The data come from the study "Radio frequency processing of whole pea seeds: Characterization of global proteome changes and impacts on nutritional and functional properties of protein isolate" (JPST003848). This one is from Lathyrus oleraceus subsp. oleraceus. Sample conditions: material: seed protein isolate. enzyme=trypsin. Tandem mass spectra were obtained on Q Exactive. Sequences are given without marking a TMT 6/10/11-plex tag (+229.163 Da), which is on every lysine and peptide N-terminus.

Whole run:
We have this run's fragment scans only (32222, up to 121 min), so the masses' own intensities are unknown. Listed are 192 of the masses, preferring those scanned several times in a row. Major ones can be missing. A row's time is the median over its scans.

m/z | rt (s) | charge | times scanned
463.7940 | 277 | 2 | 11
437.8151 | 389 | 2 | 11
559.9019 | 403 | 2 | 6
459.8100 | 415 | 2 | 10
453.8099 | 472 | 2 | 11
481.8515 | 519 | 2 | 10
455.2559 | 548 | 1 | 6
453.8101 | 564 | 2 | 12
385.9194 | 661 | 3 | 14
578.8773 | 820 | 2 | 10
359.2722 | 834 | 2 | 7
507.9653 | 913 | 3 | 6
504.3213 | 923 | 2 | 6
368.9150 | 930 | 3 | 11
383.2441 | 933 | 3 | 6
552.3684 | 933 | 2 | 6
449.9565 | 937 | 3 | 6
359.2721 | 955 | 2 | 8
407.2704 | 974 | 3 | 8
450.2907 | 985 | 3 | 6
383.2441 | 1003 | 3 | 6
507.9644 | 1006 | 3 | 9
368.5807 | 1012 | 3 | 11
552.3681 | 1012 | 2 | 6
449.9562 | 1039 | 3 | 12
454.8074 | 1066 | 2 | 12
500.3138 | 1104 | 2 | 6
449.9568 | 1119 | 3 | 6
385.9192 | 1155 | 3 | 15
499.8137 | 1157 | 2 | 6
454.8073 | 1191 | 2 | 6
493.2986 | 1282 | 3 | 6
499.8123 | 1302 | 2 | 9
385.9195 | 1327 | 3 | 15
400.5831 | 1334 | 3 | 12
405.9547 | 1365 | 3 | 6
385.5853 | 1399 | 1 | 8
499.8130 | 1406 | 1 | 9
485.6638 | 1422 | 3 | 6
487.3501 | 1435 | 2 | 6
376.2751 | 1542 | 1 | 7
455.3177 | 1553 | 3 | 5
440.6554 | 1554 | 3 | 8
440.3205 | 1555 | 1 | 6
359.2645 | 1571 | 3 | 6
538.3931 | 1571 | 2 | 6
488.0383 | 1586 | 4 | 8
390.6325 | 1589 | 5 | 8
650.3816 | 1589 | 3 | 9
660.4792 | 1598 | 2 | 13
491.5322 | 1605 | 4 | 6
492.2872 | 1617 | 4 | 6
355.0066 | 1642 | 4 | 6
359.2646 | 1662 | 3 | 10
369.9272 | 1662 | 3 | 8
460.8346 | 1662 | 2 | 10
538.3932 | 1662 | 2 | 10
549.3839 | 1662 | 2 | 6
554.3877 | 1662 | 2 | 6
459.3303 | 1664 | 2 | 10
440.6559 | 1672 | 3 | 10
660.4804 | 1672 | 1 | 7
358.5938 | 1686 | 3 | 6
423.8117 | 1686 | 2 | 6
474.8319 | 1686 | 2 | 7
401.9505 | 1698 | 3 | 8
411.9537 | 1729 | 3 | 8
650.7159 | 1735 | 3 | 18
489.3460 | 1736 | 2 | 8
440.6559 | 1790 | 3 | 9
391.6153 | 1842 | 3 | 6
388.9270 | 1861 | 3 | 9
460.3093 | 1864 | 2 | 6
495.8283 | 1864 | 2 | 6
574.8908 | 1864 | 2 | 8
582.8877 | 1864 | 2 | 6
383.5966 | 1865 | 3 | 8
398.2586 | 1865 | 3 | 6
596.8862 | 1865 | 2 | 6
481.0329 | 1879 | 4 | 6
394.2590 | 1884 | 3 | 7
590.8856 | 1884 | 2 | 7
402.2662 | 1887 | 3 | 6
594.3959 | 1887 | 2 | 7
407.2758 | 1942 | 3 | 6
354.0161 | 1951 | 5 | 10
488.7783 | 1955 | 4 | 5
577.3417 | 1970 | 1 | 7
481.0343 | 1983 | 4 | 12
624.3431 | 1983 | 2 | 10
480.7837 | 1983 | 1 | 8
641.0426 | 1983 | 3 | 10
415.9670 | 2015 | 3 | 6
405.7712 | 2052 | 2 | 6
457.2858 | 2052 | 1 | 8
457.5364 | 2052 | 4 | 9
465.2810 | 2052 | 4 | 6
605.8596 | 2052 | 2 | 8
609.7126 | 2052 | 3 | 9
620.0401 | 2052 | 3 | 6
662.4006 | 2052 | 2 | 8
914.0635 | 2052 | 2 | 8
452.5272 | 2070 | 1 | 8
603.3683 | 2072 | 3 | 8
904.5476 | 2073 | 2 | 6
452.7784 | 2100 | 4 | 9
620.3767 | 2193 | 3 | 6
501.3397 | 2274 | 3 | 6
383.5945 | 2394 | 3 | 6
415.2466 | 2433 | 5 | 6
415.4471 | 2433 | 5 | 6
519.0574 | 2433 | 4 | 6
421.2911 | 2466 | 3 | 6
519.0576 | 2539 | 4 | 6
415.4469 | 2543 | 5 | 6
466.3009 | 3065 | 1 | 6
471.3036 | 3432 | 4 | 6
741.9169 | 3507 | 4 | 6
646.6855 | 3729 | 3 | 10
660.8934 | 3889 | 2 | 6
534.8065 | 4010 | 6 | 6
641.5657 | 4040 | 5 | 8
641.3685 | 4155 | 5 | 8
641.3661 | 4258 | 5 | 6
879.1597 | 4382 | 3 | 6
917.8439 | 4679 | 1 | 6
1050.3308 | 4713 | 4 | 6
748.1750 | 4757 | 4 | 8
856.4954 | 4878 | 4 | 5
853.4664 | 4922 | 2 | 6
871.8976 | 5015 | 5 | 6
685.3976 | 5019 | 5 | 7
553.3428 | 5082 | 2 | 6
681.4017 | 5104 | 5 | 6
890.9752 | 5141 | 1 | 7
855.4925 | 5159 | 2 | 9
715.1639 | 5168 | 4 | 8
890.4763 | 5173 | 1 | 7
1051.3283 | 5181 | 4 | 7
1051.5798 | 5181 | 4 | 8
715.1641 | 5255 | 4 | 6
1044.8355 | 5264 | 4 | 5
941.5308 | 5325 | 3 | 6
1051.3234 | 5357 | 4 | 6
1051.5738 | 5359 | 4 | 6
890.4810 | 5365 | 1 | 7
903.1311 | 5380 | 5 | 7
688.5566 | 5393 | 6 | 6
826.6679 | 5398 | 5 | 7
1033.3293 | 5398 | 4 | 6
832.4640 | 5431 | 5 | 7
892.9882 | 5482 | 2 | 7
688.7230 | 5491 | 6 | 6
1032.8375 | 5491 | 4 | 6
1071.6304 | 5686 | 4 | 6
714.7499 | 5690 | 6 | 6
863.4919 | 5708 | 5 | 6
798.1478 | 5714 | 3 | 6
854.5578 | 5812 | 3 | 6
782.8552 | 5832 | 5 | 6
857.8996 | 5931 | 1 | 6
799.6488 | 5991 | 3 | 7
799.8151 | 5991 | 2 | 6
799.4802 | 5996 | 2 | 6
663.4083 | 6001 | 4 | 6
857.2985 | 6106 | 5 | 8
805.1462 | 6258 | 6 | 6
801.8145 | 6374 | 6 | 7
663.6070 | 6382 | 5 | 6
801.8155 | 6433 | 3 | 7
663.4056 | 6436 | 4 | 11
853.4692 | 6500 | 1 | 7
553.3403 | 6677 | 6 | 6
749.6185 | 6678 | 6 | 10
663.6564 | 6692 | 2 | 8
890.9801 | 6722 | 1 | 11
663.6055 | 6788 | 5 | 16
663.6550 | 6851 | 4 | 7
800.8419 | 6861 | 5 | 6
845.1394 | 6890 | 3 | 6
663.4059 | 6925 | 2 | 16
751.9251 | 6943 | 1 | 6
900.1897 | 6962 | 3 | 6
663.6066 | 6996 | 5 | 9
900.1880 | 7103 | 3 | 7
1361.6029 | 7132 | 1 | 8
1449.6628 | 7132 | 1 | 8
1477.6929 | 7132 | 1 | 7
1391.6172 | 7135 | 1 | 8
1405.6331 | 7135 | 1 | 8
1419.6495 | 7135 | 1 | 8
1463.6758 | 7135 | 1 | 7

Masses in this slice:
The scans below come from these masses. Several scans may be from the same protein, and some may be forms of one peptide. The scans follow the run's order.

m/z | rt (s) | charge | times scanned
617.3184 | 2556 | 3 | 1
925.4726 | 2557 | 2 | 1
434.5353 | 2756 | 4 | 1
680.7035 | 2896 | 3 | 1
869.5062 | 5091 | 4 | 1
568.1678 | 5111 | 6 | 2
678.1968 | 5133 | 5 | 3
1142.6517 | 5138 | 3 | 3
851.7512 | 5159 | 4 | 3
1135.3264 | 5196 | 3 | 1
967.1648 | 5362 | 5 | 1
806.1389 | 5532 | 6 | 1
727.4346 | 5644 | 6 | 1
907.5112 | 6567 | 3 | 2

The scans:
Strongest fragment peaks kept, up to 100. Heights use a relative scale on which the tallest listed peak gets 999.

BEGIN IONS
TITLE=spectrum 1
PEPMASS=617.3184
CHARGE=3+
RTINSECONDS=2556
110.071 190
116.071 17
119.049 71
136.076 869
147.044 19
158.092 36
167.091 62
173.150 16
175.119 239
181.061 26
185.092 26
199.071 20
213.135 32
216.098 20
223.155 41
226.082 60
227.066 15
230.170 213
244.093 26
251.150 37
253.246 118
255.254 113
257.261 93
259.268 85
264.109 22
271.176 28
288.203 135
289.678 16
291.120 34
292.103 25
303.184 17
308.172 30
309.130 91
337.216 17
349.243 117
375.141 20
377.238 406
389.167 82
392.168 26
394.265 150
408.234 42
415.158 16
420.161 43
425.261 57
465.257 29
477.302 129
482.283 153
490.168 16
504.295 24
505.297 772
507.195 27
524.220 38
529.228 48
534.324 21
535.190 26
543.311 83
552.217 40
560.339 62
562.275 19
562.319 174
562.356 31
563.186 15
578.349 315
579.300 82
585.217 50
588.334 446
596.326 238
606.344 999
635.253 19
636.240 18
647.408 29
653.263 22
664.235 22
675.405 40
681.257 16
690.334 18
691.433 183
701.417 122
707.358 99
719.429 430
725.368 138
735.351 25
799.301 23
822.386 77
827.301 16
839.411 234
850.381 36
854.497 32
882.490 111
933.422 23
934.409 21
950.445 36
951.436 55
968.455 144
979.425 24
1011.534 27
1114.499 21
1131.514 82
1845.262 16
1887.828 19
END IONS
Shortlist:
* FQTLYENENGHIR - 99%
Protein: Vicilin 47k (vc-2, D3VNE2)
Peaks accounted for:
| m/z | ion |
|---|---|
| 175.12 | y1 +R |
| 288.20 | y2 +I |
| 425.26 | y3 +H |
| 213.14 | y3^2 |
| 482.28 | y4 +G |
| 596.33 | y5 +N |
| 725.37 | y6 +E |
| 839.41 | y7 +N |
| 968.46 | y8 +E |
| 1131.51 | y9 +Y |
| 377.24 | b1 +F |
| 505.30 | b2 +Q |
| 606.34 | b3 +T |
| 719.43 | b4 +L |
| 882.49 | b5 +Y |
| 1011.53 | b6 +E |
| 158.09 | y1-17 |
| 271.18 | y2-17 |
| 408.23 | y3-17 |
| 465.26 | y4-17 |
| 579.30 | y5-17 |
| 707.36 | y6-18 |
| 822.39 | y7-17 |
| 950.45 | y8-18 |
| 1114.50 | y9-17 |
| 588.33 | b3-18 |
| 701.42 | b4-18 |
| 349.24 | a1 |
| 477.30 | a2 |
| 578.35 | a3 |
| 691.43 | a4 |
| 854.50 | a5 |
| 216.10 | internal-EN-28 |
| 223.16 | internal-HI-28 |
| 226.08 | internal-EN-18 |
| 244.09 | internal-EN |
| 251.15 | internal-HI |
| 308.17 | internal-GHI |
| 309.13 | internal-NGH |
| 415.16 | internal-NENG |
| 110.07 | immonium H |
| 136.08 | immonium Y |
| 230.17 | tag ion |

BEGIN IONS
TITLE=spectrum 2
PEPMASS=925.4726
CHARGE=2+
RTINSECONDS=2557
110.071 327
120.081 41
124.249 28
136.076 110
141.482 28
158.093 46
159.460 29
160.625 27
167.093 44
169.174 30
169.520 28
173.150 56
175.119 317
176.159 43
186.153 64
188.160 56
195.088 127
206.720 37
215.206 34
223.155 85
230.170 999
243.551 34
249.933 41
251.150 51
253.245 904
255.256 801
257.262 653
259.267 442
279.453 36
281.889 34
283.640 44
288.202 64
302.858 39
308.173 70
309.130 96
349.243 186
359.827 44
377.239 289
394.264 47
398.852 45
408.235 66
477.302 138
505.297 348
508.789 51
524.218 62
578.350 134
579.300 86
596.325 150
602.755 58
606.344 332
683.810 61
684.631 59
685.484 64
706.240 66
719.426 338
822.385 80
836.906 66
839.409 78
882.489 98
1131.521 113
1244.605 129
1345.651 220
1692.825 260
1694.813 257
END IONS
The same neutral mass as scan 1, in a different charge state and at about the same time. Recurring here: scan 1's b3, b4, b5, y1, y2, y5, y7 and y9.
Shortlist:
* FQTLYENENGHIR - 99%
Protein: Vicilin 47k (vc-2, D3VNE2)
Peaks accounted for:
| m/z | ion |
|---|---|
| 175.12 | y1 +R |
| 288.20 | y2 +I |
| 596.33 | y5 +NGH |
| 839.41 | y7 +NE |
| 1131.52 | y9 +YE |
| 1244.61 | y10 +L |
| 1345.65 | y11 +T |
| 377.24 | b1 +F |
| 505.30 | b2 +Q |
| 606.34 | b3 +T |
| 719.43 | b4 +L |
| 882.49 | b5 +Y |
| 158.09 | y1-17 |
| 408.24 | y3-17 |
| 579.30 | y5-17 |
| 822.39 | y7-17 |
| 349.24 | a1 |
| 477.30 | a2 |
| 578.35 | a3 |
| 308.17 | internal-GHI |
| 309.13 | internal-NGH |
| 110.07 | immonium H |
| 120.08 | immonium F |
| 136.08 | immonium Y |
| 230.17 | tag ion |

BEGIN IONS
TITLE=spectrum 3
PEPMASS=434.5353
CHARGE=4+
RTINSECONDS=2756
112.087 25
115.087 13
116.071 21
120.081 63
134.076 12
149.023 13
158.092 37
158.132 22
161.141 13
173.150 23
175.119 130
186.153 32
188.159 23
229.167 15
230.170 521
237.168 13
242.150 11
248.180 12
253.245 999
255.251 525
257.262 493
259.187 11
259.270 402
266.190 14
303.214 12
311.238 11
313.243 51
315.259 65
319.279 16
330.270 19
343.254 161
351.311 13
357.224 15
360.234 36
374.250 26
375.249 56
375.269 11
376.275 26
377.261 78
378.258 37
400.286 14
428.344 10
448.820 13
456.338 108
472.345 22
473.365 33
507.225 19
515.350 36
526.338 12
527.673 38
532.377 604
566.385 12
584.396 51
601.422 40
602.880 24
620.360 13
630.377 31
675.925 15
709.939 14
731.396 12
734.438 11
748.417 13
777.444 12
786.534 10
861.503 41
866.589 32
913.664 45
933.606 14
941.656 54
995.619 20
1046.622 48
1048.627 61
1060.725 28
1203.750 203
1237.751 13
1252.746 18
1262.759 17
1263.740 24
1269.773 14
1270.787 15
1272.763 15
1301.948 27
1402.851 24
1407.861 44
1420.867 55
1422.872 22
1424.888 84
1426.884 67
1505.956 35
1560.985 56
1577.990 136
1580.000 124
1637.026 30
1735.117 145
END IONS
Shortlist:
* LLQKFDKR - 99%
Protein: Vicilin 47k (vc-2, D3VNE2)
Peaks accounted for:
| m/z | ion |
|---|---|
| 175.12 | y1 +R |
| 532.38 | y2 +K |
| 343.25 | b1 +L |
| 456.34 | b2 +L |
| 584.40 | b3 +Q |
| 941.66 | b4 +K |
| 1203.75 | b6 +FD |
| 158.09 | y1-17 |
| 515.35 | y2-17 |
| 630.38 | y3-17 |
| 777.44 | y4-17 |
| 1262.76 | y6-17 |
| 566.39 | b3-18 |
| 315.26 | a1 |
| 428.34 | a2 |
| 913.66 | a4 |
| 1735.12 | precursor |
| 620.36 | internal-KFD |
| 748.42 | internal-QKFD |
| 112.09 | immonium R-17 |
| 120.08 | immonium F |
| 230.17 | tag ion |

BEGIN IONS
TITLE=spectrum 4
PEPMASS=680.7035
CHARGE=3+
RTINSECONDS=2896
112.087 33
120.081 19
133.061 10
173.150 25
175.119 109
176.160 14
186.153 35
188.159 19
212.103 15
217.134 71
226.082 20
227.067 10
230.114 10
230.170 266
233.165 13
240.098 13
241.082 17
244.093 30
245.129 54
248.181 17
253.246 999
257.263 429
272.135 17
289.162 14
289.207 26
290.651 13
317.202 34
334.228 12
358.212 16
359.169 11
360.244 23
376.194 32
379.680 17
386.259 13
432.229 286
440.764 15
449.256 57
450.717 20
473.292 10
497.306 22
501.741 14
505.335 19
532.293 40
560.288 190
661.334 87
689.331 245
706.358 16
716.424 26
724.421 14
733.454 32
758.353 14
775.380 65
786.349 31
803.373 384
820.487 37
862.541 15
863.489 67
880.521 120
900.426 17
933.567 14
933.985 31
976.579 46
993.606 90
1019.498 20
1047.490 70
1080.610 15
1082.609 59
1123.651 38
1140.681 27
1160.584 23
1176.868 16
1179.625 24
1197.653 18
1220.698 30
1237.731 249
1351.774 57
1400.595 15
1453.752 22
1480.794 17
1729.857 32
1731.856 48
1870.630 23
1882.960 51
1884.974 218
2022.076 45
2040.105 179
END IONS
Shortlist:
* SDQENPFIFKSNR - 99%
Protein: Vicilin 47k (vc-2, D3VNE2)
Peaks accounted for:
| m/z | ion |
|---|---|
| 175.12 | y1 +R |
| 289.16 | y2 +N |
| 376.19 | y3 +S |
| 733.45 | y4 +K |
| 880.52 | y5 +F |
| 440.76 | y5^2 |
| 993.61 | y6 +I |
| 497.31 | y6^2 |
| 1140.68 | y7 +F |
| 1237.73 | y8 +P |
| 1351.77 | y9 +N |
| 317.20 | b1 +S |
| 432.23 | b2 +D |
| 560.29 | b3 +Q |
| 689.33 | b4 +E |
| 803.37 | b5 +N |
| 900.43 | b6 +P |
| 1047.49 | b7 +F |
| 1160.58 | b8 +I |
| 272.14 | y2-17 |
| 359.17 | y3-17 |
| 716.42 | y4-17 |
| 863.49 | y5-17 |
| 976.58 | y6-17 |
| 1123.65 | y7-17 |
| 1220.70 | y8-17 |
| 786.35 | b5-17 |
| 289.21 | a1 |
| 532.29 | a3 |
| 661.33 | a4 |
| 775.38 | a5 |
| 1019.50 | a7 |
| 2040.11 | precursor |
| 212.10 | internal-NP |
| 217.13 | internal-PF-28 |
| 244.09 | internal-DQ |
| 245.13 | internal-PF |
| 358.21 | internal-PFI |
| 505.34 | internal-FK |
| 862.54 | internal-PFIFK |
| 112.09 | immonium R-17 |
| 120.08 | immonium F |
| 230.17 | tag ion |

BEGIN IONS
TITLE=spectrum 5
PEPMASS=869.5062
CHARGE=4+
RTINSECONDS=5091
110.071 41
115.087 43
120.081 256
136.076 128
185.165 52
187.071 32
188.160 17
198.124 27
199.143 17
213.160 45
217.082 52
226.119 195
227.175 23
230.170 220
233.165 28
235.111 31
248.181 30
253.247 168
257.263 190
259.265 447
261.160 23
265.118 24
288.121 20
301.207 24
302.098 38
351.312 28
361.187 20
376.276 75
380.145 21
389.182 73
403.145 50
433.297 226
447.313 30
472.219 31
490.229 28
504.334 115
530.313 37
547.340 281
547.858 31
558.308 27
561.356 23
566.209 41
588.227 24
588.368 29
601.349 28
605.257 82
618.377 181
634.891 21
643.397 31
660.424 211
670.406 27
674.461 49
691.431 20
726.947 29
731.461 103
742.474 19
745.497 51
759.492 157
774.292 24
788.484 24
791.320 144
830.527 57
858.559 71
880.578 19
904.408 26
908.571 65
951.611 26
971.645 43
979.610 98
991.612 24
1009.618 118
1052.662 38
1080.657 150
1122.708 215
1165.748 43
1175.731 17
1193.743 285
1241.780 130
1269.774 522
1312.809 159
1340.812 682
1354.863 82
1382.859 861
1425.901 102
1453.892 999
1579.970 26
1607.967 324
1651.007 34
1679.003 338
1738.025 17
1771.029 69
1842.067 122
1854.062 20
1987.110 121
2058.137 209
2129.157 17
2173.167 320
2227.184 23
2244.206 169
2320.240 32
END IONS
Shortlist:
* SKPHTLFLPQYTDADFILVVLNGKA - 99%
Protein: Vicilin 47k (vc-2, D3VNE2)
Peaks accounted for:
| m/z | ion |
|---|---|
| 447.31 | y2 +KA |
| 504.33 | y3 +G |
| 618.38 | y4 +N |
| 731.46 | y5 +L |
| 830.53 | y6 +V |
| 674.46 | b2 +SK |
| 908.57 | b4 +PH |
| 1009.62 | b5 +T |
| 1122.71 | b6 +L |
| 1269.77 | b7 +F |
| 1382.86 | b8 +L |
| 1607.97 | b10 +PQ |
| 1771.03 | b11 +Y |
| 1987.11 | b13 +TD |
| 2058.14 | b14 +A |
| 2173.17 | b15 +D |
| 2320.24 | b16 +F |
| 601.35 | y4-17 |
| 991.61 | b5-18 |
| 1854.06 | b12-18 |
| 880.58 | a4 |
| 1241.78 | a7 |
| 1354.86 | a8 |
| 1579.97 | a10 |
| 288.12 | internal-TDA |
| 302.10 | internal-DAD |
| 380.15 | internal-YTD |
| 389.18 | internal-PQY |
| 403.15 | internal-TDAD |
| 490.23 | internal-PQYT |
| 605.26 | internal-PQYTD |
| 110.07 | immonium H |
| 120.08 | immonium F |
| 136.08 | immonium Y |
| 230.17 | tag ion |

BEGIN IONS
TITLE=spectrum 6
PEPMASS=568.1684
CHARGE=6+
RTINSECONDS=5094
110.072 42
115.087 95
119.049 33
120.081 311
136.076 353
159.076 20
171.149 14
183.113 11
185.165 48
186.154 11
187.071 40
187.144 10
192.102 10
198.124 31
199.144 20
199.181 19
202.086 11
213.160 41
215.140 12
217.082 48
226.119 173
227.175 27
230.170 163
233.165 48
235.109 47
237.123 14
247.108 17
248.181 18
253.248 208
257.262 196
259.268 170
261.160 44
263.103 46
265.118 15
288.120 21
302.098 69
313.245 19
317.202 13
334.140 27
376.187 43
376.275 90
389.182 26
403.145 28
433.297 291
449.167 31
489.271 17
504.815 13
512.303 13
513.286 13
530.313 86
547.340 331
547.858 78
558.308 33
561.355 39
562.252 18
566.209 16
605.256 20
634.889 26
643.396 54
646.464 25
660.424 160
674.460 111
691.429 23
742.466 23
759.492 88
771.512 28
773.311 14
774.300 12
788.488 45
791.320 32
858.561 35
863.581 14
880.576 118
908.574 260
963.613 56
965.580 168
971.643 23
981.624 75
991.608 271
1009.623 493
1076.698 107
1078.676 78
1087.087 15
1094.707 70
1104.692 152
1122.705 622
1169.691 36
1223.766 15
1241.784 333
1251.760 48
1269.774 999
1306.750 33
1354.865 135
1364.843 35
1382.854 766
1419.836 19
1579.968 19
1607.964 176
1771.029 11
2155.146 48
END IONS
Against scan 5, this peptide measures about 71.03 Da lighter. Shared peaks include scan 5's b2, b4, b5, b6, b7, b8, b10 and b11. Shifted by that mass: scan 5's y2 to 376.28 (y1 here), y3 to 433.30 (y2 here), y4 to 547.34 (y3 here), y5 to 660.42 (y4 here), y6 to 759.49 (y5 here).
Shortlist:
* SKPHTLFLPQYTDADFILVVLNGK - 99%
Protein: Vicilin 47k (vc-2, D3VNE2)
Peaks accounted for:
| m/z | ion |
|---|---|
| 376.28 | y1 +K |
| 433.30 | y2 +G |
| 547.34 | y3 +N |
| 660.42 | y4 +L |
| 759.49 | y5 +V |
| 858.56 | y6 +V |
| 971.64 | y7 +L |
| 317.20 | b1 +S |
| 674.46 | b2 +K |
| 771.51 | b3 +P |
| 908.57 | b4 +H |
| 1009.62 | b5 +T |
| 1122.71 | b6 +L |
| 1269.77 | b7 +F |
| 1382.85 | b8 +L |
| 1607.96 | b10 +PQ |
| 1771.03 | b11 +Y |
| 1087.09 | b15^2 |
| 530.31 | y3-17 |
| 643.40 | y4-17 |
| 742.47 | y5-17 |
| 991.61 | b5-18 |
| 1104.69 | b6-18 |
| 1251.76 | b7-18 |
| 1364.84 | b8-18 |
| 2155.15 | b15-18 |
| 646.46 | a2 |
| 880.58 | a4 |
| 981.62 | a5 |
| 1094.71 | a6 |
| 1241.78 | a7 |
| 1354.87 | a8 |
| 1579.97 | a10 |
| 159.08 | internal-DA-28 |
| 171.15 | internal-VV-28 |
| 185.17 | internal-LV-28 |
| 187.07 | internal-DA |
| 187.14 | internal-TL-28 |
| 198.12 | internal-PQ-28 |
| 199.14 | internal-VV |
| 199.18 | internal-IL-28 |
| 213.16 | internal-LV |
| 215.14 | internal-TL |
| 217.08 | internal-TD |
| 226.12 | internal-PQ |
| 227.18 | internal-IL |
| 233.17 | internal-LF-28 |
| 235.11 | internal-DF-28 |
| 237.12 | internal-YT-28 |
| 247.11 | internal-YT-18 |
| 261.16 | internal-LF |
| 263.10 | internal-DF |
| 265.12 | internal-YT |
| 288.12 | internal-TDA |
| 302.10 | internal-DAD |
| 334.14 | internal-ADF |
| 376.19 | internal-DFI |
| 389.18 | internal-PQY |
| 403.15 | internal-TDAD |
| 449.17 | internal-DADF |
| 489.27 | internal-DFIL |
| 605.26 | internal-PQYTD |
| 110.07 | immonium H |
| 120.08 | immonium F |
| 136.08 | immonium Y |
| 230.17 | tag ion |

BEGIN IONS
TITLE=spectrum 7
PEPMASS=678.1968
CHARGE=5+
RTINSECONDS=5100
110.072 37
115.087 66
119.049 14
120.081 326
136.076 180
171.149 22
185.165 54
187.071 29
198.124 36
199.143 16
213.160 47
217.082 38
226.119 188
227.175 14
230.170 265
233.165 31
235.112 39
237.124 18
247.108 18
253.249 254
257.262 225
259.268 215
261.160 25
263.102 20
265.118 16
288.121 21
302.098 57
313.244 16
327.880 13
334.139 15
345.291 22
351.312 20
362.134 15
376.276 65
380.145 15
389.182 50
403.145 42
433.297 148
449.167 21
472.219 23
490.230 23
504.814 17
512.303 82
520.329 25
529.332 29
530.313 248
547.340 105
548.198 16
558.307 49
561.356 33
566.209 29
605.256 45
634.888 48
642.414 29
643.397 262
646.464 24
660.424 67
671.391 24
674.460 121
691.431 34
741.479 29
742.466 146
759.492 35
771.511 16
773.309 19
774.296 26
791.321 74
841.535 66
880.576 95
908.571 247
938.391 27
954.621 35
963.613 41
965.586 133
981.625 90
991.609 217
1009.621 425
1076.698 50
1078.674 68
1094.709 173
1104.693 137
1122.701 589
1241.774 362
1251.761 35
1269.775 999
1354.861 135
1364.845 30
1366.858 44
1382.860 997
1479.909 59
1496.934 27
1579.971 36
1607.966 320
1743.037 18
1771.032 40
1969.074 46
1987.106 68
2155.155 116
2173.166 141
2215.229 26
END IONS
Shortlist: no reliable match

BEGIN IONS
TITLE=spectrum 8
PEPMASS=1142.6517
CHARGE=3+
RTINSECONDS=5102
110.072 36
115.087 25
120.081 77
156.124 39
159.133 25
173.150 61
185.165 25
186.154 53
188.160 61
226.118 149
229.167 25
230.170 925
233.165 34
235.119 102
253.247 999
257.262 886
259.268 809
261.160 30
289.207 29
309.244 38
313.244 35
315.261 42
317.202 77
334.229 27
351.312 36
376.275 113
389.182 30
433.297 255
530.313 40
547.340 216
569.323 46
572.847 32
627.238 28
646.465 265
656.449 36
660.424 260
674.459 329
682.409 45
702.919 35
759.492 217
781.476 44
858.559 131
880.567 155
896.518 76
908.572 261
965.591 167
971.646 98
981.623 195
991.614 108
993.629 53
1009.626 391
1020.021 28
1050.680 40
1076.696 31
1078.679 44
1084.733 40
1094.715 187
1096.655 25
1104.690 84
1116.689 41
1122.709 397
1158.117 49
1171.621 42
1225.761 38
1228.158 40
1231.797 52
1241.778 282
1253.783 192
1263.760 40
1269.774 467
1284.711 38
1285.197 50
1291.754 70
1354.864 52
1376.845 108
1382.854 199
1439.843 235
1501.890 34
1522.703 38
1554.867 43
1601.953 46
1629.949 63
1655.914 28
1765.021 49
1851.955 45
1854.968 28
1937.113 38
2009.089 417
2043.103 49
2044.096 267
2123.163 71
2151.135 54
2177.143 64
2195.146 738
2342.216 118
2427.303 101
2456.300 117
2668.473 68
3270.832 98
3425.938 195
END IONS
Relative to scan 6, this peptide measures about 21.97 Da heavier. Recurring here: that scan's b8, y1, y2, y3, y4, y5, y6 and y7.
Shortlist:
* SKPHTLFLPQYTDADFILVVLNGK with a sodium ion in place of a proton (+21.982 Da); the site is not settled - 90%
Protein: Vicilin 47k (vc-2, D3VNE2)
Peaks accounted for:
| m/z | ion |
|---|---|
| 376.28 | y1 +K |
| 433.30 | y2 +G |
| 547.34 | y3 +N |
| 660.42 | y4 +L |
| 759.49 | y5 +V |
| 858.56 | y6 +V |
| 971.65 | y7 +L |
| 1084.73 | y8 +I |
| 1231.80 | y9 +F |
| 1439.84 | y11 +AD(na) |
| 1554.87 | y12 +D |
| 1655.91 | y13 +T |
| 2044.10 | y16 +PQY |
| 317.20 | b1 +S |
| 674.46 | b2 +K |
| 908.57 | b4 +PH |
| 1009.63 | b5 +T |
| 1122.71 | b6 +L |
| 1269.77 | b7 +F |
| 1382.85 | b8 +L |
| 2195.15 | b15 |
| 2342.22 | b16 +F |
| 1171.62 | b16^2 |
| 1228.16 | b17^2 +I |
| 530.31 | y3-17 |
| 656.45 | b2-18 |
| 991.61 | b5-18 |
| 1104.69 | b6-18 |
| 2177.14 | b15-18 |
| 289.21 | a1 |
| 646.47 | a2 |
| 981.62 | a5 |
| 1094.72 | a6 |
| 1241.78 | a7 |
| 1354.86 | a8 |
| 3425.94 | precursor |
| 226.12 | internal-PQ |
| 233.17 | internal-LF-28 |
| 235.12 | internal-PH |
| 261.16 | internal-LF |
| 389.18 | internal-PQY |
| 110.07 | immonium H |
| 120.08 | immonium F |
| 230.17 | tag ion |

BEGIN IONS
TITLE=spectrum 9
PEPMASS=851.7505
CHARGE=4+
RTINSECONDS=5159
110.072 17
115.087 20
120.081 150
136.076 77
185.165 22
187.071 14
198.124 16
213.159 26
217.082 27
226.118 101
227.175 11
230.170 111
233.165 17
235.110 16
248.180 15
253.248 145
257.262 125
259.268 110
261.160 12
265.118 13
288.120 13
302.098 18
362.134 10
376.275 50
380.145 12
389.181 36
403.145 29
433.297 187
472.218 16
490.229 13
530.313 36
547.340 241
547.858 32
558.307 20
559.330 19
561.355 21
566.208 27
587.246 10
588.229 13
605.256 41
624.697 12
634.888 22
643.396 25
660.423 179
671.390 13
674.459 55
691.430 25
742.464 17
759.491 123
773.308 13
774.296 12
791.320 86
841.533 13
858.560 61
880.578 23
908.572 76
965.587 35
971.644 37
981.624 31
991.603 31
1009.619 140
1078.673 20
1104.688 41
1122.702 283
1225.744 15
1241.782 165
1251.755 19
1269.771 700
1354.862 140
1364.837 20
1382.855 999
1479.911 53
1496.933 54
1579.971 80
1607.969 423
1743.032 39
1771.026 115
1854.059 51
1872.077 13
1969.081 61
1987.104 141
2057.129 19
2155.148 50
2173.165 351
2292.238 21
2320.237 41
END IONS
Same neutral mass as scan 6, at another charge. Shared peaks include scan 6's b11, y1, y2, y3, y4, y5, y6 and y7.
Shortlist:
* SKPHTLFLPQYTDADFILVVLNGK - 99%
Protein: Vicilin 47k (vc-2, D3VNE2)
Peaks accounted for:
| m/z | ion |
|---|---|
| 376.28 | y1 +K |
| 433.30 | y2 +G |
| 547.34 | y3 +N |
| 660.42 | y4 +L |
| 759.49 | y5 +V |
| 858.56 | y6 +V |
| 971.64 | y7 +L |
| 674.46 | b2 +SK |
| 908.57 | b4 +PH |
| 1009.62 | b5 +T |
| 1122.70 | b6 +L |
| 1269.77 | b7 +F |
| 1382.86 | b8 +L |
| 1479.91 | b9 +P |
| 1607.97 | b10 +Q |
| 1771.03 | b11 +Y |
| 1872.08 | b12 +T |
| 624.70 | b12^3 |
| 1987.10 | b13 +D |
| 2173.17 | b15 +AD |
| 2320.24 | b16 +F |
| 530.31 | y3-17 |
| 643.40 | y4-17 |
| 742.46 | y5-17 |
| 841.53 | y6-17 |
| 991.60 | b5-18 |
| 1104.69 | b6-18 |
| 1251.76 | b7-18 |
| 1364.84 | b8-18 |
| 1854.06 | b12-18 |
| 1969.08 | b13-18 |
| 2155.15 | b15-18 |
| 880.58 | a4 |
| 981.62 | a5 |
| 1241.78 | a7 |
| 1354.86 | a8 |
| 1579.97 | a10 |
| 1743.03 | a11 |
| 2292.24 | a16 |
| 185.17 | internal-LV-28 |
| 187.07 | internal-DA |
| 198.12 | internal-PQ-28 |
| 213.16 | internal-LV |
| 217.08 | internal-TD |
| 226.12 | internal-PQ |
| 227.18 | internal-IL |
| 233.17 | internal-LF-28 |
| 261.16 | internal-LF |
| 265.12 | internal-YT |
| 288.12 | internal-TDA |
| 302.10 | internal-DAD |
| 362.13 | internal-YTD-18 |
| 380.15 | internal-YTD |
| 389.18 | internal-PQY |
| 403.15 | internal-TDAD |
| 490.23 | internal-PQYT |
| 605.26 | internal-PQYTD |
| 110.07 | immonium H |
| 120.08 | immonium F |
| 136.08 | immonium Y |
| 230.17 | tag ion |

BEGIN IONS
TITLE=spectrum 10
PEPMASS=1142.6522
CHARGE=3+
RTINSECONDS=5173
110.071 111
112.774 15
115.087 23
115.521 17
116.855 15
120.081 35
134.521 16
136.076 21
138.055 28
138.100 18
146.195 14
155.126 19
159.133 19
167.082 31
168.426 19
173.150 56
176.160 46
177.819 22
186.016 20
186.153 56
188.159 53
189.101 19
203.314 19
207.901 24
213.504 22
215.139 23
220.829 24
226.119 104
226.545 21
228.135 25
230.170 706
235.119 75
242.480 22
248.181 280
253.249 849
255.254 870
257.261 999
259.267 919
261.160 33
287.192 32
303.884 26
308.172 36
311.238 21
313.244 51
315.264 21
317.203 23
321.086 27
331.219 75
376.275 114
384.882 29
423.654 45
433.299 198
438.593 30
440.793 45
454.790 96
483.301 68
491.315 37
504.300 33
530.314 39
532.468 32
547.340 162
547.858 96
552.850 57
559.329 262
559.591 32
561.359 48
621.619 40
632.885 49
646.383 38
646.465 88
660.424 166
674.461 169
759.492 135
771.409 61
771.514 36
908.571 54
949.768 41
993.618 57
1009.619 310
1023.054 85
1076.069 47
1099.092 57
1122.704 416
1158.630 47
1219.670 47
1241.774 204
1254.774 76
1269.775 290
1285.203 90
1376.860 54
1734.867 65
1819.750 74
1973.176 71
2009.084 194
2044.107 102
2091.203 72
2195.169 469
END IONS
The same precursor as scan 8. A modification may sit on another residue here, which would move the fragments between the two sites. The peaks in common include that scan's b7, b15, y1, y2, y3, y4, y5 and y16.
Shortlist:
* SKPHTLFLPQYTDADFILVVLNGK + a sodium ion in place of a proton (+21.982 Da) (site open) - 90%
Protein: Vicilin 47k (vc-2, D3VNE2)
Peaks accounted for:
| m/z | ion |
|---|---|
| 376.28 | y1 +K |
| 433.30 | y2 +G |
| 547.34 | y3 +N |
| 660.42 | y4 +L |
| 759.49 | y5 +V |
| 2044.11 | y16 |
| 317.20 | b1 +S |
| 674.46 | b2 +K |
| 771.51 | b3 +P |
| 908.57 | b4 +H |
| 454.79 | b4^2 |
| 1009.62 | b5 +T |
| 1122.70 | b6 +L |
| 1269.78 | b7 +F |
| 2009.08 | b13 |
| 2195.17 | b15 +AD |
| 530.31 | y3-17 |
| 552.85 | b6-18^2 |
| 646.47 | a2 |
| 1241.77 | a7 |
| 110.07 | immonium H |
| 120.08 | immonium F |
| 136.08 | immonium Y |
| 230.17 | tag ion |

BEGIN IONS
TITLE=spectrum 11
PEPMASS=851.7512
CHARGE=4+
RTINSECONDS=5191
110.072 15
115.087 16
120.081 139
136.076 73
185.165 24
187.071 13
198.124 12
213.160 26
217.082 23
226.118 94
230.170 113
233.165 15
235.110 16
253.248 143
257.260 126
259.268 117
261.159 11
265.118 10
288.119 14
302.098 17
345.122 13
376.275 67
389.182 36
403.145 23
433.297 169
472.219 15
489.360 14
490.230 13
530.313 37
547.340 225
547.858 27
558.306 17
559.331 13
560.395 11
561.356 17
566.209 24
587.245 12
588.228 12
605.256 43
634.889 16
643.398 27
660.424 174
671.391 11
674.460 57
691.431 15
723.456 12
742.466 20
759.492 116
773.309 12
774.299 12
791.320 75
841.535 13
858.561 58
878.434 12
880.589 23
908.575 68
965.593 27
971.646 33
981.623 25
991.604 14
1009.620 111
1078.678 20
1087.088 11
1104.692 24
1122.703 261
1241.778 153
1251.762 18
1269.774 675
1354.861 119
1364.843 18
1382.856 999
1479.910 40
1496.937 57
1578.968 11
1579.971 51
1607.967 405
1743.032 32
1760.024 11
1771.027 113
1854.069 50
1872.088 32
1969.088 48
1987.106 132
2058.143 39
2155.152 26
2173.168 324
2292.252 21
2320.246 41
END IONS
Same precursor as scan 9. Shared peaks include scan 9's b16, y1, y2, y3, y4, y5, y6 and y7.
Shortlist:
* SKPHTLFLPQYTDADFILVVLNGK - 99%
Protein: Vicilin 47k (vc-2, D3VNE2)
Peaks accounted for:
| m/z | ion |
|---|---|
| 376.28 | y1 +K |
| 433.30 | y2 +G |
| 547.34 | y3 +N |
| 660.42 | y4 +L |
| 759.49 | y5 +V |
| 858.56 | y6 +V |
| 971.65 | y7 +L |
| 674.46 | b2 +SK |
| 908.58 | b4 +PH |
| 1009.62 | b5 +T |
| 1122.70 | b6 +L |
| 1269.77 | b7 +F |
| 1382.86 | b8 +L |
| 1479.91 | b9 +P |
| 1607.97 | b10 +Q |
| 1771.03 | b11 +Y |
| 1872.09 | b12 +T |
| 1987.11 | b13 +D |
| 2058.14 | b14 +A |
| 2173.17 | b15 +D |
| 1087.09 | b15^2 |
| 2320.25 | b16 +F |
| 530.31 | y3-17 |
| 643.40 | y4-17 |
| 742.47 | y5-17 |
| 841.54 | y6-17 |
| 991.60 | b5-18 |
| 1104.69 | b6-18 |
| 1251.76 | b7-18 |
| 1364.84 | b8-18 |
| 1854.07 | b12-18 |
| 1969.09 | b13-18 |
| 2155.15 | b15-18 |
| 981.62 | a5 |
| 1241.78 | a7 |
| 1354.86 | a8 |
| 1579.97 | a10 |
| 1743.03 | a11 |
| 2292.25 | a16 |
| 185.17 | internal-LV-28 |
| 187.07 | internal-DA |
| 198.12 | internal-PQ-28 |
| 213.16 | internal-LV |
| 217.08 | internal-TD |
| 226.12 | internal-PQ |
| 233.17 | internal-LF-28 |
| 261.16 | internal-LF |
| 265.12 | internal-YT |
| 288.12 | internal-TDA |
| 302.10 | internal-DAD |
| 389.18 | internal-PQY |
| 403.15 | internal-TDAD |
| 490.23 | internal-PQYT |
| 605.26 | internal-PQYTD |
| 110.07 | immonium H |
| 120.08 | immonium F |
| 136.08 | immonium Y |
| 230.17 | tag ion |

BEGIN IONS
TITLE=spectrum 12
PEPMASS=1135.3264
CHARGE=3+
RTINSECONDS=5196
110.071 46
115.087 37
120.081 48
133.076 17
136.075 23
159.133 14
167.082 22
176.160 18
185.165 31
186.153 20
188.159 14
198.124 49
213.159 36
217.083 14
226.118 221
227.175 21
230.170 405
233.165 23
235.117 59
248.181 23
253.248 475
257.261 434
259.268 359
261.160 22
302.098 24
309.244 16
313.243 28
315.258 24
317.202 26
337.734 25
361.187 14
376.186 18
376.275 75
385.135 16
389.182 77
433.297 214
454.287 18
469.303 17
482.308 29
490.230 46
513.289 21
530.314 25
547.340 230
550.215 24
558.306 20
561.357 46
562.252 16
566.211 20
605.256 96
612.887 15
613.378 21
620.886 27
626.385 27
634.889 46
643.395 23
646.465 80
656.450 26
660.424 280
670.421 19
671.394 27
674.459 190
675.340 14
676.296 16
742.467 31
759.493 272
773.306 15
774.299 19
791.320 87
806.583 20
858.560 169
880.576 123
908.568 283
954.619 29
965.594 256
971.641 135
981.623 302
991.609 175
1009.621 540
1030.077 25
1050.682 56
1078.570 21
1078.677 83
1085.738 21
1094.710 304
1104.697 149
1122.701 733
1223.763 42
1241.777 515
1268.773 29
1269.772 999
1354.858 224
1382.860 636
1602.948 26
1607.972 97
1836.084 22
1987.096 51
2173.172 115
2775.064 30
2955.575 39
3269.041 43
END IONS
Same neutral mass as scan 6, at another charge, but 2 min later. Recurring here: scan 6's b10, y1, y2, y3, y4, y5, y6 and y7.
Shortlist:
* SKPHTLFLPQYTDADFILVVLNGK - 99%
Protein: Vicilin 47k (vc-2, D3VNE2)
Peaks accounted for:
| m/z | ion |
|---|---|
| 376.28 | y1 +K |
| 433.30 | y2 +G |
| 547.34 | y3 +N |
| 660.42 | y4 +L |
| 759.49 | y5 +V |
| 858.56 | y6 +V |
| 971.64 | y7 +L |
| 317.20 | b1 +S |
| 674.46 | b2 +K |
| 337.73 | b2^2 |
| 908.57 | b4 +PH |
| 1009.62 | b5 +T |
| 1122.70 | b6 +L |
| 1269.77 | b7 +F |
| 1382.86 | b8 +L |
| 1607.97 | b10 +PQ |
| 1987.10 | b13 +YTD |
| 2173.17 | b15 +AD |
| 530.31 | y3-17 |
| 643.40 | y4-17 |
| 742.47 | y5-17 |
| 954.62 | y7-17 |
| 656.45 | b2-18 |
| 991.61 | b5-18 |
| 1104.70 | b6-18 |
| 626.39 | b7-18^2 |
| 1078.57 | b15-17^2 |
| 646.47 | a2 |
| 880.58 | a4 |
| 981.62 | a5 |
| 1094.71 | a6 |
| 1241.78 | a7 |
| 1354.86 | a8 |
| 185.17 | internal-LV-28 |
| 198.12 | internal-PQ-28 |
| 213.16 | internal-LV |
| 217.08 | internal-TD |
| 226.12 | internal-PQ |
| 227.18 | internal-IL |
| 233.17 | internal-LF-28 |
| 235.12 | internal-PH |
| 261.16 | internal-LF |
| 302.10 | internal-DAD |
| 376.19 | internal-DFI |
| 389.18 | internal-PQY |
| 490.23 | internal-PQYT |
| 605.26 | internal-PQYTD |
| 676.30 | internal-PQYTDA |
| 110.07 | immonium H |
| 120.08 | immonium F |
| 136.08 | immonium Y |
| 230.17 | tag ion |

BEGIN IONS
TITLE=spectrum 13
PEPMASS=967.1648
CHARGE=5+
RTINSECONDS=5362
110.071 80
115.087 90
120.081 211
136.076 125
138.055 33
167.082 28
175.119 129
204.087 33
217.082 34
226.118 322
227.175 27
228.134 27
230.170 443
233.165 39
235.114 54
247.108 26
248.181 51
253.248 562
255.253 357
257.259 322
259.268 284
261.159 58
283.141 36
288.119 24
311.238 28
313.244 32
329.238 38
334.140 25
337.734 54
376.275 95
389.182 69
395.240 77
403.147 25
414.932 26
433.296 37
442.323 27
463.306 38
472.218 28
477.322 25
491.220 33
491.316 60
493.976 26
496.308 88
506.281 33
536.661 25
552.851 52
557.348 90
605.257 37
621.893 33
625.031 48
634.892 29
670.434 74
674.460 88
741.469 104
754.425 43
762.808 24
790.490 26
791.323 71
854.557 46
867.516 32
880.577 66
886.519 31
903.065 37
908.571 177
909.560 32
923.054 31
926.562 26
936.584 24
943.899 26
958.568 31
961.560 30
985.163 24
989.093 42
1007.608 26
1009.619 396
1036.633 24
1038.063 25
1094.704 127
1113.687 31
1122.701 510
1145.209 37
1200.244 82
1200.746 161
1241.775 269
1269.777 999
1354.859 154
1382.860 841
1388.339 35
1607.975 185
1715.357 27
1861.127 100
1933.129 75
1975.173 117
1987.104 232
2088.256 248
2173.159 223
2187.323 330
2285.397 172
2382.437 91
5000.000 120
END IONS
Relative to scan 5, the neutral mass is about 1356.79 Da heavier. Recurring here: scan 5's b4, b5, b6, b7, b8, b10, b13 and b15. Moved by the same mass: that scan's y3 to 1861.13 (y13 here), y4 to 1975.17 (y14 here), y5 to 2088.26 (y15 here), y6 to 2187.32 (y16 here).
Shortlist:
* SKPHTLFLPQYTDADFILVVLNGKATLTVLKSNDR - 99%
Protein: Vicilin 47k (vc-2, D3VNE2)
Peaks accounted for:
| m/z | ion |
|---|---|
| 175.12 | y1 +R |
| 491.22 | y4 +SND |
| 961.56 | y6 +LK |
| 1861.13 | y13 |
| 1975.17 | y14 +N |
| 2088.26 | y15 +L |
| 2187.32 | y16 +V |
| 762.81 | y17^3 +V |
| 1200.24 | y18^2 +L |
| 674.46 | b2 +SK |
| 337.73 | b2^2 |
| 908.57 | b4 +PH |
| 1009.62 | b5 +T |
| 1122.70 | b6 +L |
| 1269.78 | b7 +F |
| 1382.86 | b8 +L |
| 493.98 | b9^3 +P |
| 1607.98 | b10 +Q |
| 536.66 | b10^3 |
| 1987.10 | b13 +YTD |
| 2173.16 | b15 +AD |
| 2382.44 | y18-17 |
| 496.31 | b5-18^2 |
| 552.85 | b6-18^2 |
| 880.58 | a4 |
| 1094.70 | a6 |
| 1241.78 | a7 |
| 1354.86 | a8 |
| 217.08 | internal-TD |
| 226.12 | internal-PQ |
| 227.18 | internal-IL |
| 228.13 | internal-LN |
| 233.17 | internal-LF-28 |
| 261.16 | internal-LF |
| 288.12 | internal-TDA |
| 334.14 | internal-ADF |
| 389.18 | internal-PQY |
| 403.15 | internal-TDAD |
| 605.26 | internal-PQYTD |
| 110.07 | immonium H |
| 120.08 | immonium F |
| 136.08 | immonium Y |
| 230.17 | tag ion |
| 1200.75 | y18^2 isotope |

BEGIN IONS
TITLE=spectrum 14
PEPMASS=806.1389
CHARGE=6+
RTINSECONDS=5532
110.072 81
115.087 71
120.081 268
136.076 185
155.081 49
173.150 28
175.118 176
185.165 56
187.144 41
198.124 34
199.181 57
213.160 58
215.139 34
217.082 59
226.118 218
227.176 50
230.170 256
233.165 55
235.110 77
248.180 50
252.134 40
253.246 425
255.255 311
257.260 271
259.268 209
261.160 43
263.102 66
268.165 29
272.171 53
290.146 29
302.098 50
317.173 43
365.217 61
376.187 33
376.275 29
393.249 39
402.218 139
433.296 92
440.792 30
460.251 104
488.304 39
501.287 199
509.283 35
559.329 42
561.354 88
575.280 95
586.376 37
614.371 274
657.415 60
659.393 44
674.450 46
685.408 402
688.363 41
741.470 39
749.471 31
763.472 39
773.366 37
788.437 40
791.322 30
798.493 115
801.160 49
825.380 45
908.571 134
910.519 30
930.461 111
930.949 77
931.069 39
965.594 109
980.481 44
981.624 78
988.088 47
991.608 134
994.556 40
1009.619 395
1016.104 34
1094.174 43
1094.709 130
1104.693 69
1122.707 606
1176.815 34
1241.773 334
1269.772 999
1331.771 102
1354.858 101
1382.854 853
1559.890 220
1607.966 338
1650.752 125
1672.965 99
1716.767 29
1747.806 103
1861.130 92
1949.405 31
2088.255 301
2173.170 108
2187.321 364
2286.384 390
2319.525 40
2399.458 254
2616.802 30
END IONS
The same neutral mass as scan 13, at another charge, but 3 min later. Shared peaks include that scan's b7, b8, b10, b15, y1, y13, y15 and y16.
Shortlist:
* SKPHTLFLPQYTDADFILVVLNGKATLTVLKSNDR - 90%
Protein: Vicilin 47k (vc-2, D3VNE2)
Peaks accounted for:
| m/z | ion |
|---|---|
| 175.12 | y1 +R |
| 290.15 | y2 +D |
| 1861.13 | y13 |
| 931.07 | y13^2 |
| 988.09 | y14^2 +N |
| 2088.26 | y15 +L |
| 2187.32 | y16 +V |
| 1094.17 | y16^2 |
| 2286.38 | y17 +V |
| 2399.46 | y18 +L |
| 908.57 | b4 |
| 1009.62 | b5 +T |
| 1122.71 | b6 +L |
| 1269.77 | b7 +F |
| 1382.85 | b8 +L |
| 1607.97 | b10 +PQ |
| 2173.17 | b15 |
| 991.61 | b5-18 |
| 1104.69 | b6-18 |
| 981.62 | a5 |
| 1094.71 | a6 |
| 1241.77 | a7 |
| 1354.86 | a8 |
| 185.17 | internal-LV-28 |
| 187.14 | internal-TL-28 |
| 198.12 | internal-PQ-28 |
| 199.18 | internal-IL-28 |
| 213.16 | internal-LV |
| 215.14 | internal-TL |
| 217.08 | internal-TD |
| 226.12 | internal-PQ |
| 227.18 | internal-IL |
| 233.17 | internal-LF-28 |
| 261.16 | internal-LF |
| 263.10 | internal-DF |
| 302.10 | internal-DAD |
| 376.19 | internal-DFI |
| 110.07 | immonium H |
| 120.08 | immonium F |
| 136.08 | immonium Y |
| 230.17 | tag ion |

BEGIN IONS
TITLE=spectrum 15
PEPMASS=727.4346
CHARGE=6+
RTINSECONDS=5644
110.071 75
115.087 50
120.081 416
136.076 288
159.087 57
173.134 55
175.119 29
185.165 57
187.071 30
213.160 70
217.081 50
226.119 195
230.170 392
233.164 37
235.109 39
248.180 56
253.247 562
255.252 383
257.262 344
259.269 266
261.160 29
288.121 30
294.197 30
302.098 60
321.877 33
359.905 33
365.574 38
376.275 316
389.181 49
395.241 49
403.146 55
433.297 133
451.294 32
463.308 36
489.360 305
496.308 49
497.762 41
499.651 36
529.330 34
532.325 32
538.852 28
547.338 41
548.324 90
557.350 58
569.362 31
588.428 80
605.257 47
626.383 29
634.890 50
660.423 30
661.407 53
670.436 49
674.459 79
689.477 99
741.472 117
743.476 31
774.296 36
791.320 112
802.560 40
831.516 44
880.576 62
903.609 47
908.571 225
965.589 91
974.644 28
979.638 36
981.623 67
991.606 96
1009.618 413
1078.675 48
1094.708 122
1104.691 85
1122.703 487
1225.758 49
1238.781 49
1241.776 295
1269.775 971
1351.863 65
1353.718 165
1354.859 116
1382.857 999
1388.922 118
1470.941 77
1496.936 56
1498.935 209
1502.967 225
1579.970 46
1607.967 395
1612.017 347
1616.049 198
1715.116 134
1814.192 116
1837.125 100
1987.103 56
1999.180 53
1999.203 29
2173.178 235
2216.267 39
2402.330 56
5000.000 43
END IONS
Relative to scan 13, the neutral mass is about 472.22 Da lighter. Recurring here: that scan's b4, b5, b6, b7, b8, b10, b13 and b15. Shifted by that mass: scan 13's y13 to 1388.92 (y9 here), y14 to 1502.97 (y10 here), y15 to 1616.05 (y11 here), y16 to 1715.12 (y12 here).
Shortlist:
* SKPHTLFLPQYTDADFILVVLNGKATLTVLK - 99%
Protein: Vicilin 47k (vc-2, D3VNE2)
Peaks accounted for:
| m/z | ion |
|---|---|
| 376.28 | y1 +K |
| 489.36 | y2 +L |
| 588.43 | y3 +V |
| 689.48 | y4 +T |
| 802.56 | y5 +L |
| 903.61 | y6 +T |
| 974.64 | y7 +A |
| 1388.92 | y9 +GK |
| 1502.97 | y10 +N |
| 1616.05 | y11 +L |
| 1715.12 | y12 +V |
| 1814.19 | y13 +V |
| 674.46 | b2 +SK |
| 908.57 | b4 +PH |
| 1009.62 | b5 +T |
| 1122.70 | b6 +L |
| 1269.78 | b7 +F |
| 1382.86 | b8 +L |
| 1607.97 | b10 +PQ |
| 1987.10 | b13 +YTD |
| 2173.18 | b15 +AD |
| 743.48 | y10-17^2 |
| 991.61 | b5-18 |
| 496.31 | b5-18^2 |
| 1104.69 | b6-18 |
| 626.38 | b7-18^2 |
| 880.58 | a4 |
| 981.62 | a5 |
| 1094.71 | a6 |
| 1241.78 | a7 |
| 1354.86 | a8 |
| 1579.97 | a10 |
| 185.17 | internal-LV-28 |
| 187.07 | internal-DA |
| 213.16 | internal-LV |
| 217.08 | internal-TD |
| 226.12 | internal-PQ |
| 233.16 | internal-LF-28 |
| 261.16 | internal-LF |
| 288.12 | internal-TDA |
| 302.10 | internal-DAD |
| 389.18 | internal-PQY |
| 403.15 | internal-TDAD |
| 529.33 | internal-NGK |
| 605.26 | internal-PQYTD |
| 110.07 | immonium H |
| 120.08 | immonium F |
| 136.08 | immonium Y |
| 230.17 | tag ion |

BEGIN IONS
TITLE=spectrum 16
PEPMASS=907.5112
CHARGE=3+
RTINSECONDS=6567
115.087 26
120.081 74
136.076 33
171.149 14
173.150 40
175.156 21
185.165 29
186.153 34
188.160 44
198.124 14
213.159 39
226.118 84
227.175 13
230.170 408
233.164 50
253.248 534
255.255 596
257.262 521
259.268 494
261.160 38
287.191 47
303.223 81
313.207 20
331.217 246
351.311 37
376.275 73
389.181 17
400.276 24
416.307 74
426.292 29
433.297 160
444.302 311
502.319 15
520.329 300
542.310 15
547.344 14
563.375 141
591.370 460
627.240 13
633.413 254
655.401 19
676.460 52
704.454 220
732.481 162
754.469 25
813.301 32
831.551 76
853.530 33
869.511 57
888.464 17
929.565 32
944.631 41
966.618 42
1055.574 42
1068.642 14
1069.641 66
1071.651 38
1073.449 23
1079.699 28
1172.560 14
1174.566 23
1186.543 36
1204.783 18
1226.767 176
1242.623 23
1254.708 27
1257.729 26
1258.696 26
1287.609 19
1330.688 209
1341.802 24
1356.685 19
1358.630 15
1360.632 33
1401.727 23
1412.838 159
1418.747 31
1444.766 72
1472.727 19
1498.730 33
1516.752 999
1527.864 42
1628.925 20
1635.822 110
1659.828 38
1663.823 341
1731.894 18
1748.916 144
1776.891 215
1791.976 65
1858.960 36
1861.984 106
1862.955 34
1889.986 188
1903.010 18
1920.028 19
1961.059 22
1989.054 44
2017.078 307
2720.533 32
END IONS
Shortlist:
* TLFLPQYTDADFILVVLSGK with a sodium ion in place of a proton (+21.982 Da); the site is not settled - 45%
* TIFLPQYTDADFILVVLSGK + a sodium ion in place of a proton (+21.982 Da) (site open) - 45%
Protein: a variant or close relative of Vicilin 47k (vc-2, D3VNE2)
Peaks accounted for, taking the likeliest candidate:
| m/z | ion |
|---|---|
| 376.28 | y1 +K |
| 433.30 | y2 +G |
| 520.33 | y3 +S |
| 633.41 | y4 +L |
| 732.48 | y5 +V |
| 831.55 | y6 +V |
| 944.63 | y7 +L |
| 1204.78 | y9 +FI |
| 1341.80 | y10 +D(na) |
| 1412.84 | y11 +A |
| 1527.86 | y12 +D |
| 1791.98 | y14 +YT |
| 1920.03 | y15 +Q |
| 2017.08 | y16 +P |
| 331.22 | b1 +T |
| 444.30 | b2 +L |
| 591.37 | b3 +F |
| 704.45 | b4 +L |
| 929.57 | b6 +PQ |
| 1516.75 | b11 |
| 1663.82 | b12 +F |
| 1776.89 | b13 +I |
| 1889.99 | b14 +L |
| 1989.05 | b15 +V |
| 502.32 | y3-18 |
| 1903.01 | y15-17 |
| 426.29 | b2-18 |
| 1498.73 | b11-18 |
| 303.22 | a1 |
| 416.31 | a2 |
| 563.38 | a3 |
| 676.46 | a4 |
| 1635.82 | a12 |
| 1748.92 | a13 |
| 1861.98 | a14 |
| 1961.06 | a15 |
| 2720.53 | precursor |
| 185.17 | internal-LV-28 |
| 198.12 | internal-PQ-28 |
| 213.16 | internal-LV |
| 226.12 | internal-PQ |
| 227.18 | internal-IL |
| 233.16 | internal-LF-28 |
| 261.16 | internal-LF |
| 389.18 | internal-PQY |
| 120.08 | immonium F |
| 136.08 | immonium Y |
| 230.17 | tag ion |

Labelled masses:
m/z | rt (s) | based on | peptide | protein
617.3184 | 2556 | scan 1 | FQTLYENENGHIR | vc-2
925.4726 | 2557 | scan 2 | FQTLYENENGHIR | vc-2
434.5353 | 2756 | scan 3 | LLQKFDKR | vc-2
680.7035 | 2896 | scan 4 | SDQENPFIFKSNR | vc-2
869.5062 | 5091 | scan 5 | SKPHTLFLPQYTDADFILVVLNGKA | vc-2
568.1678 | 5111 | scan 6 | SKPHTLFLPQYTDADFILVVLNGK | vc-2
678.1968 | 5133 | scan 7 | unknown | -
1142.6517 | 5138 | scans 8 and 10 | SKPHTLFLPQYTDADFILVVLNGK plus a sodium ion in place of a proton (+21.982 Da), site not determined | vc-2
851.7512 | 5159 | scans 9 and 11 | SKPHTLFLPQYTDADFILVVLNGK | vc-2
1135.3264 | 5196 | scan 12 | SKPHTLFLPQYTDADFILVVLNGK | vc-2
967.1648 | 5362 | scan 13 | SKPHTLFLPQYTDADFILVVLNGKATLTVLKSNDR | vc-2
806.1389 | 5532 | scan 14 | SKPHTLFLPQYTDADFILVVLNGKATLTVLKSNDR | vc-2
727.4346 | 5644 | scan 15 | SKPHTLFLPQYTDADFILVVLNGKATLTVLK | vc-2
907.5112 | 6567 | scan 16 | TLFLPQYTDADFILVVLSGK + a sodium ion in place of a proton (+21.982 Da) (site open) (I or L uncertain) | a variant or close relative of vc-2

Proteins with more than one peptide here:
- Scans 1, 2, 3, 4, 5, 6, 8, 9, 10, 11, 12, 13, 14, 15 and 16: 8 peptides of Vicilin 47k (vc-2, D3VNE2) or of its close relatives.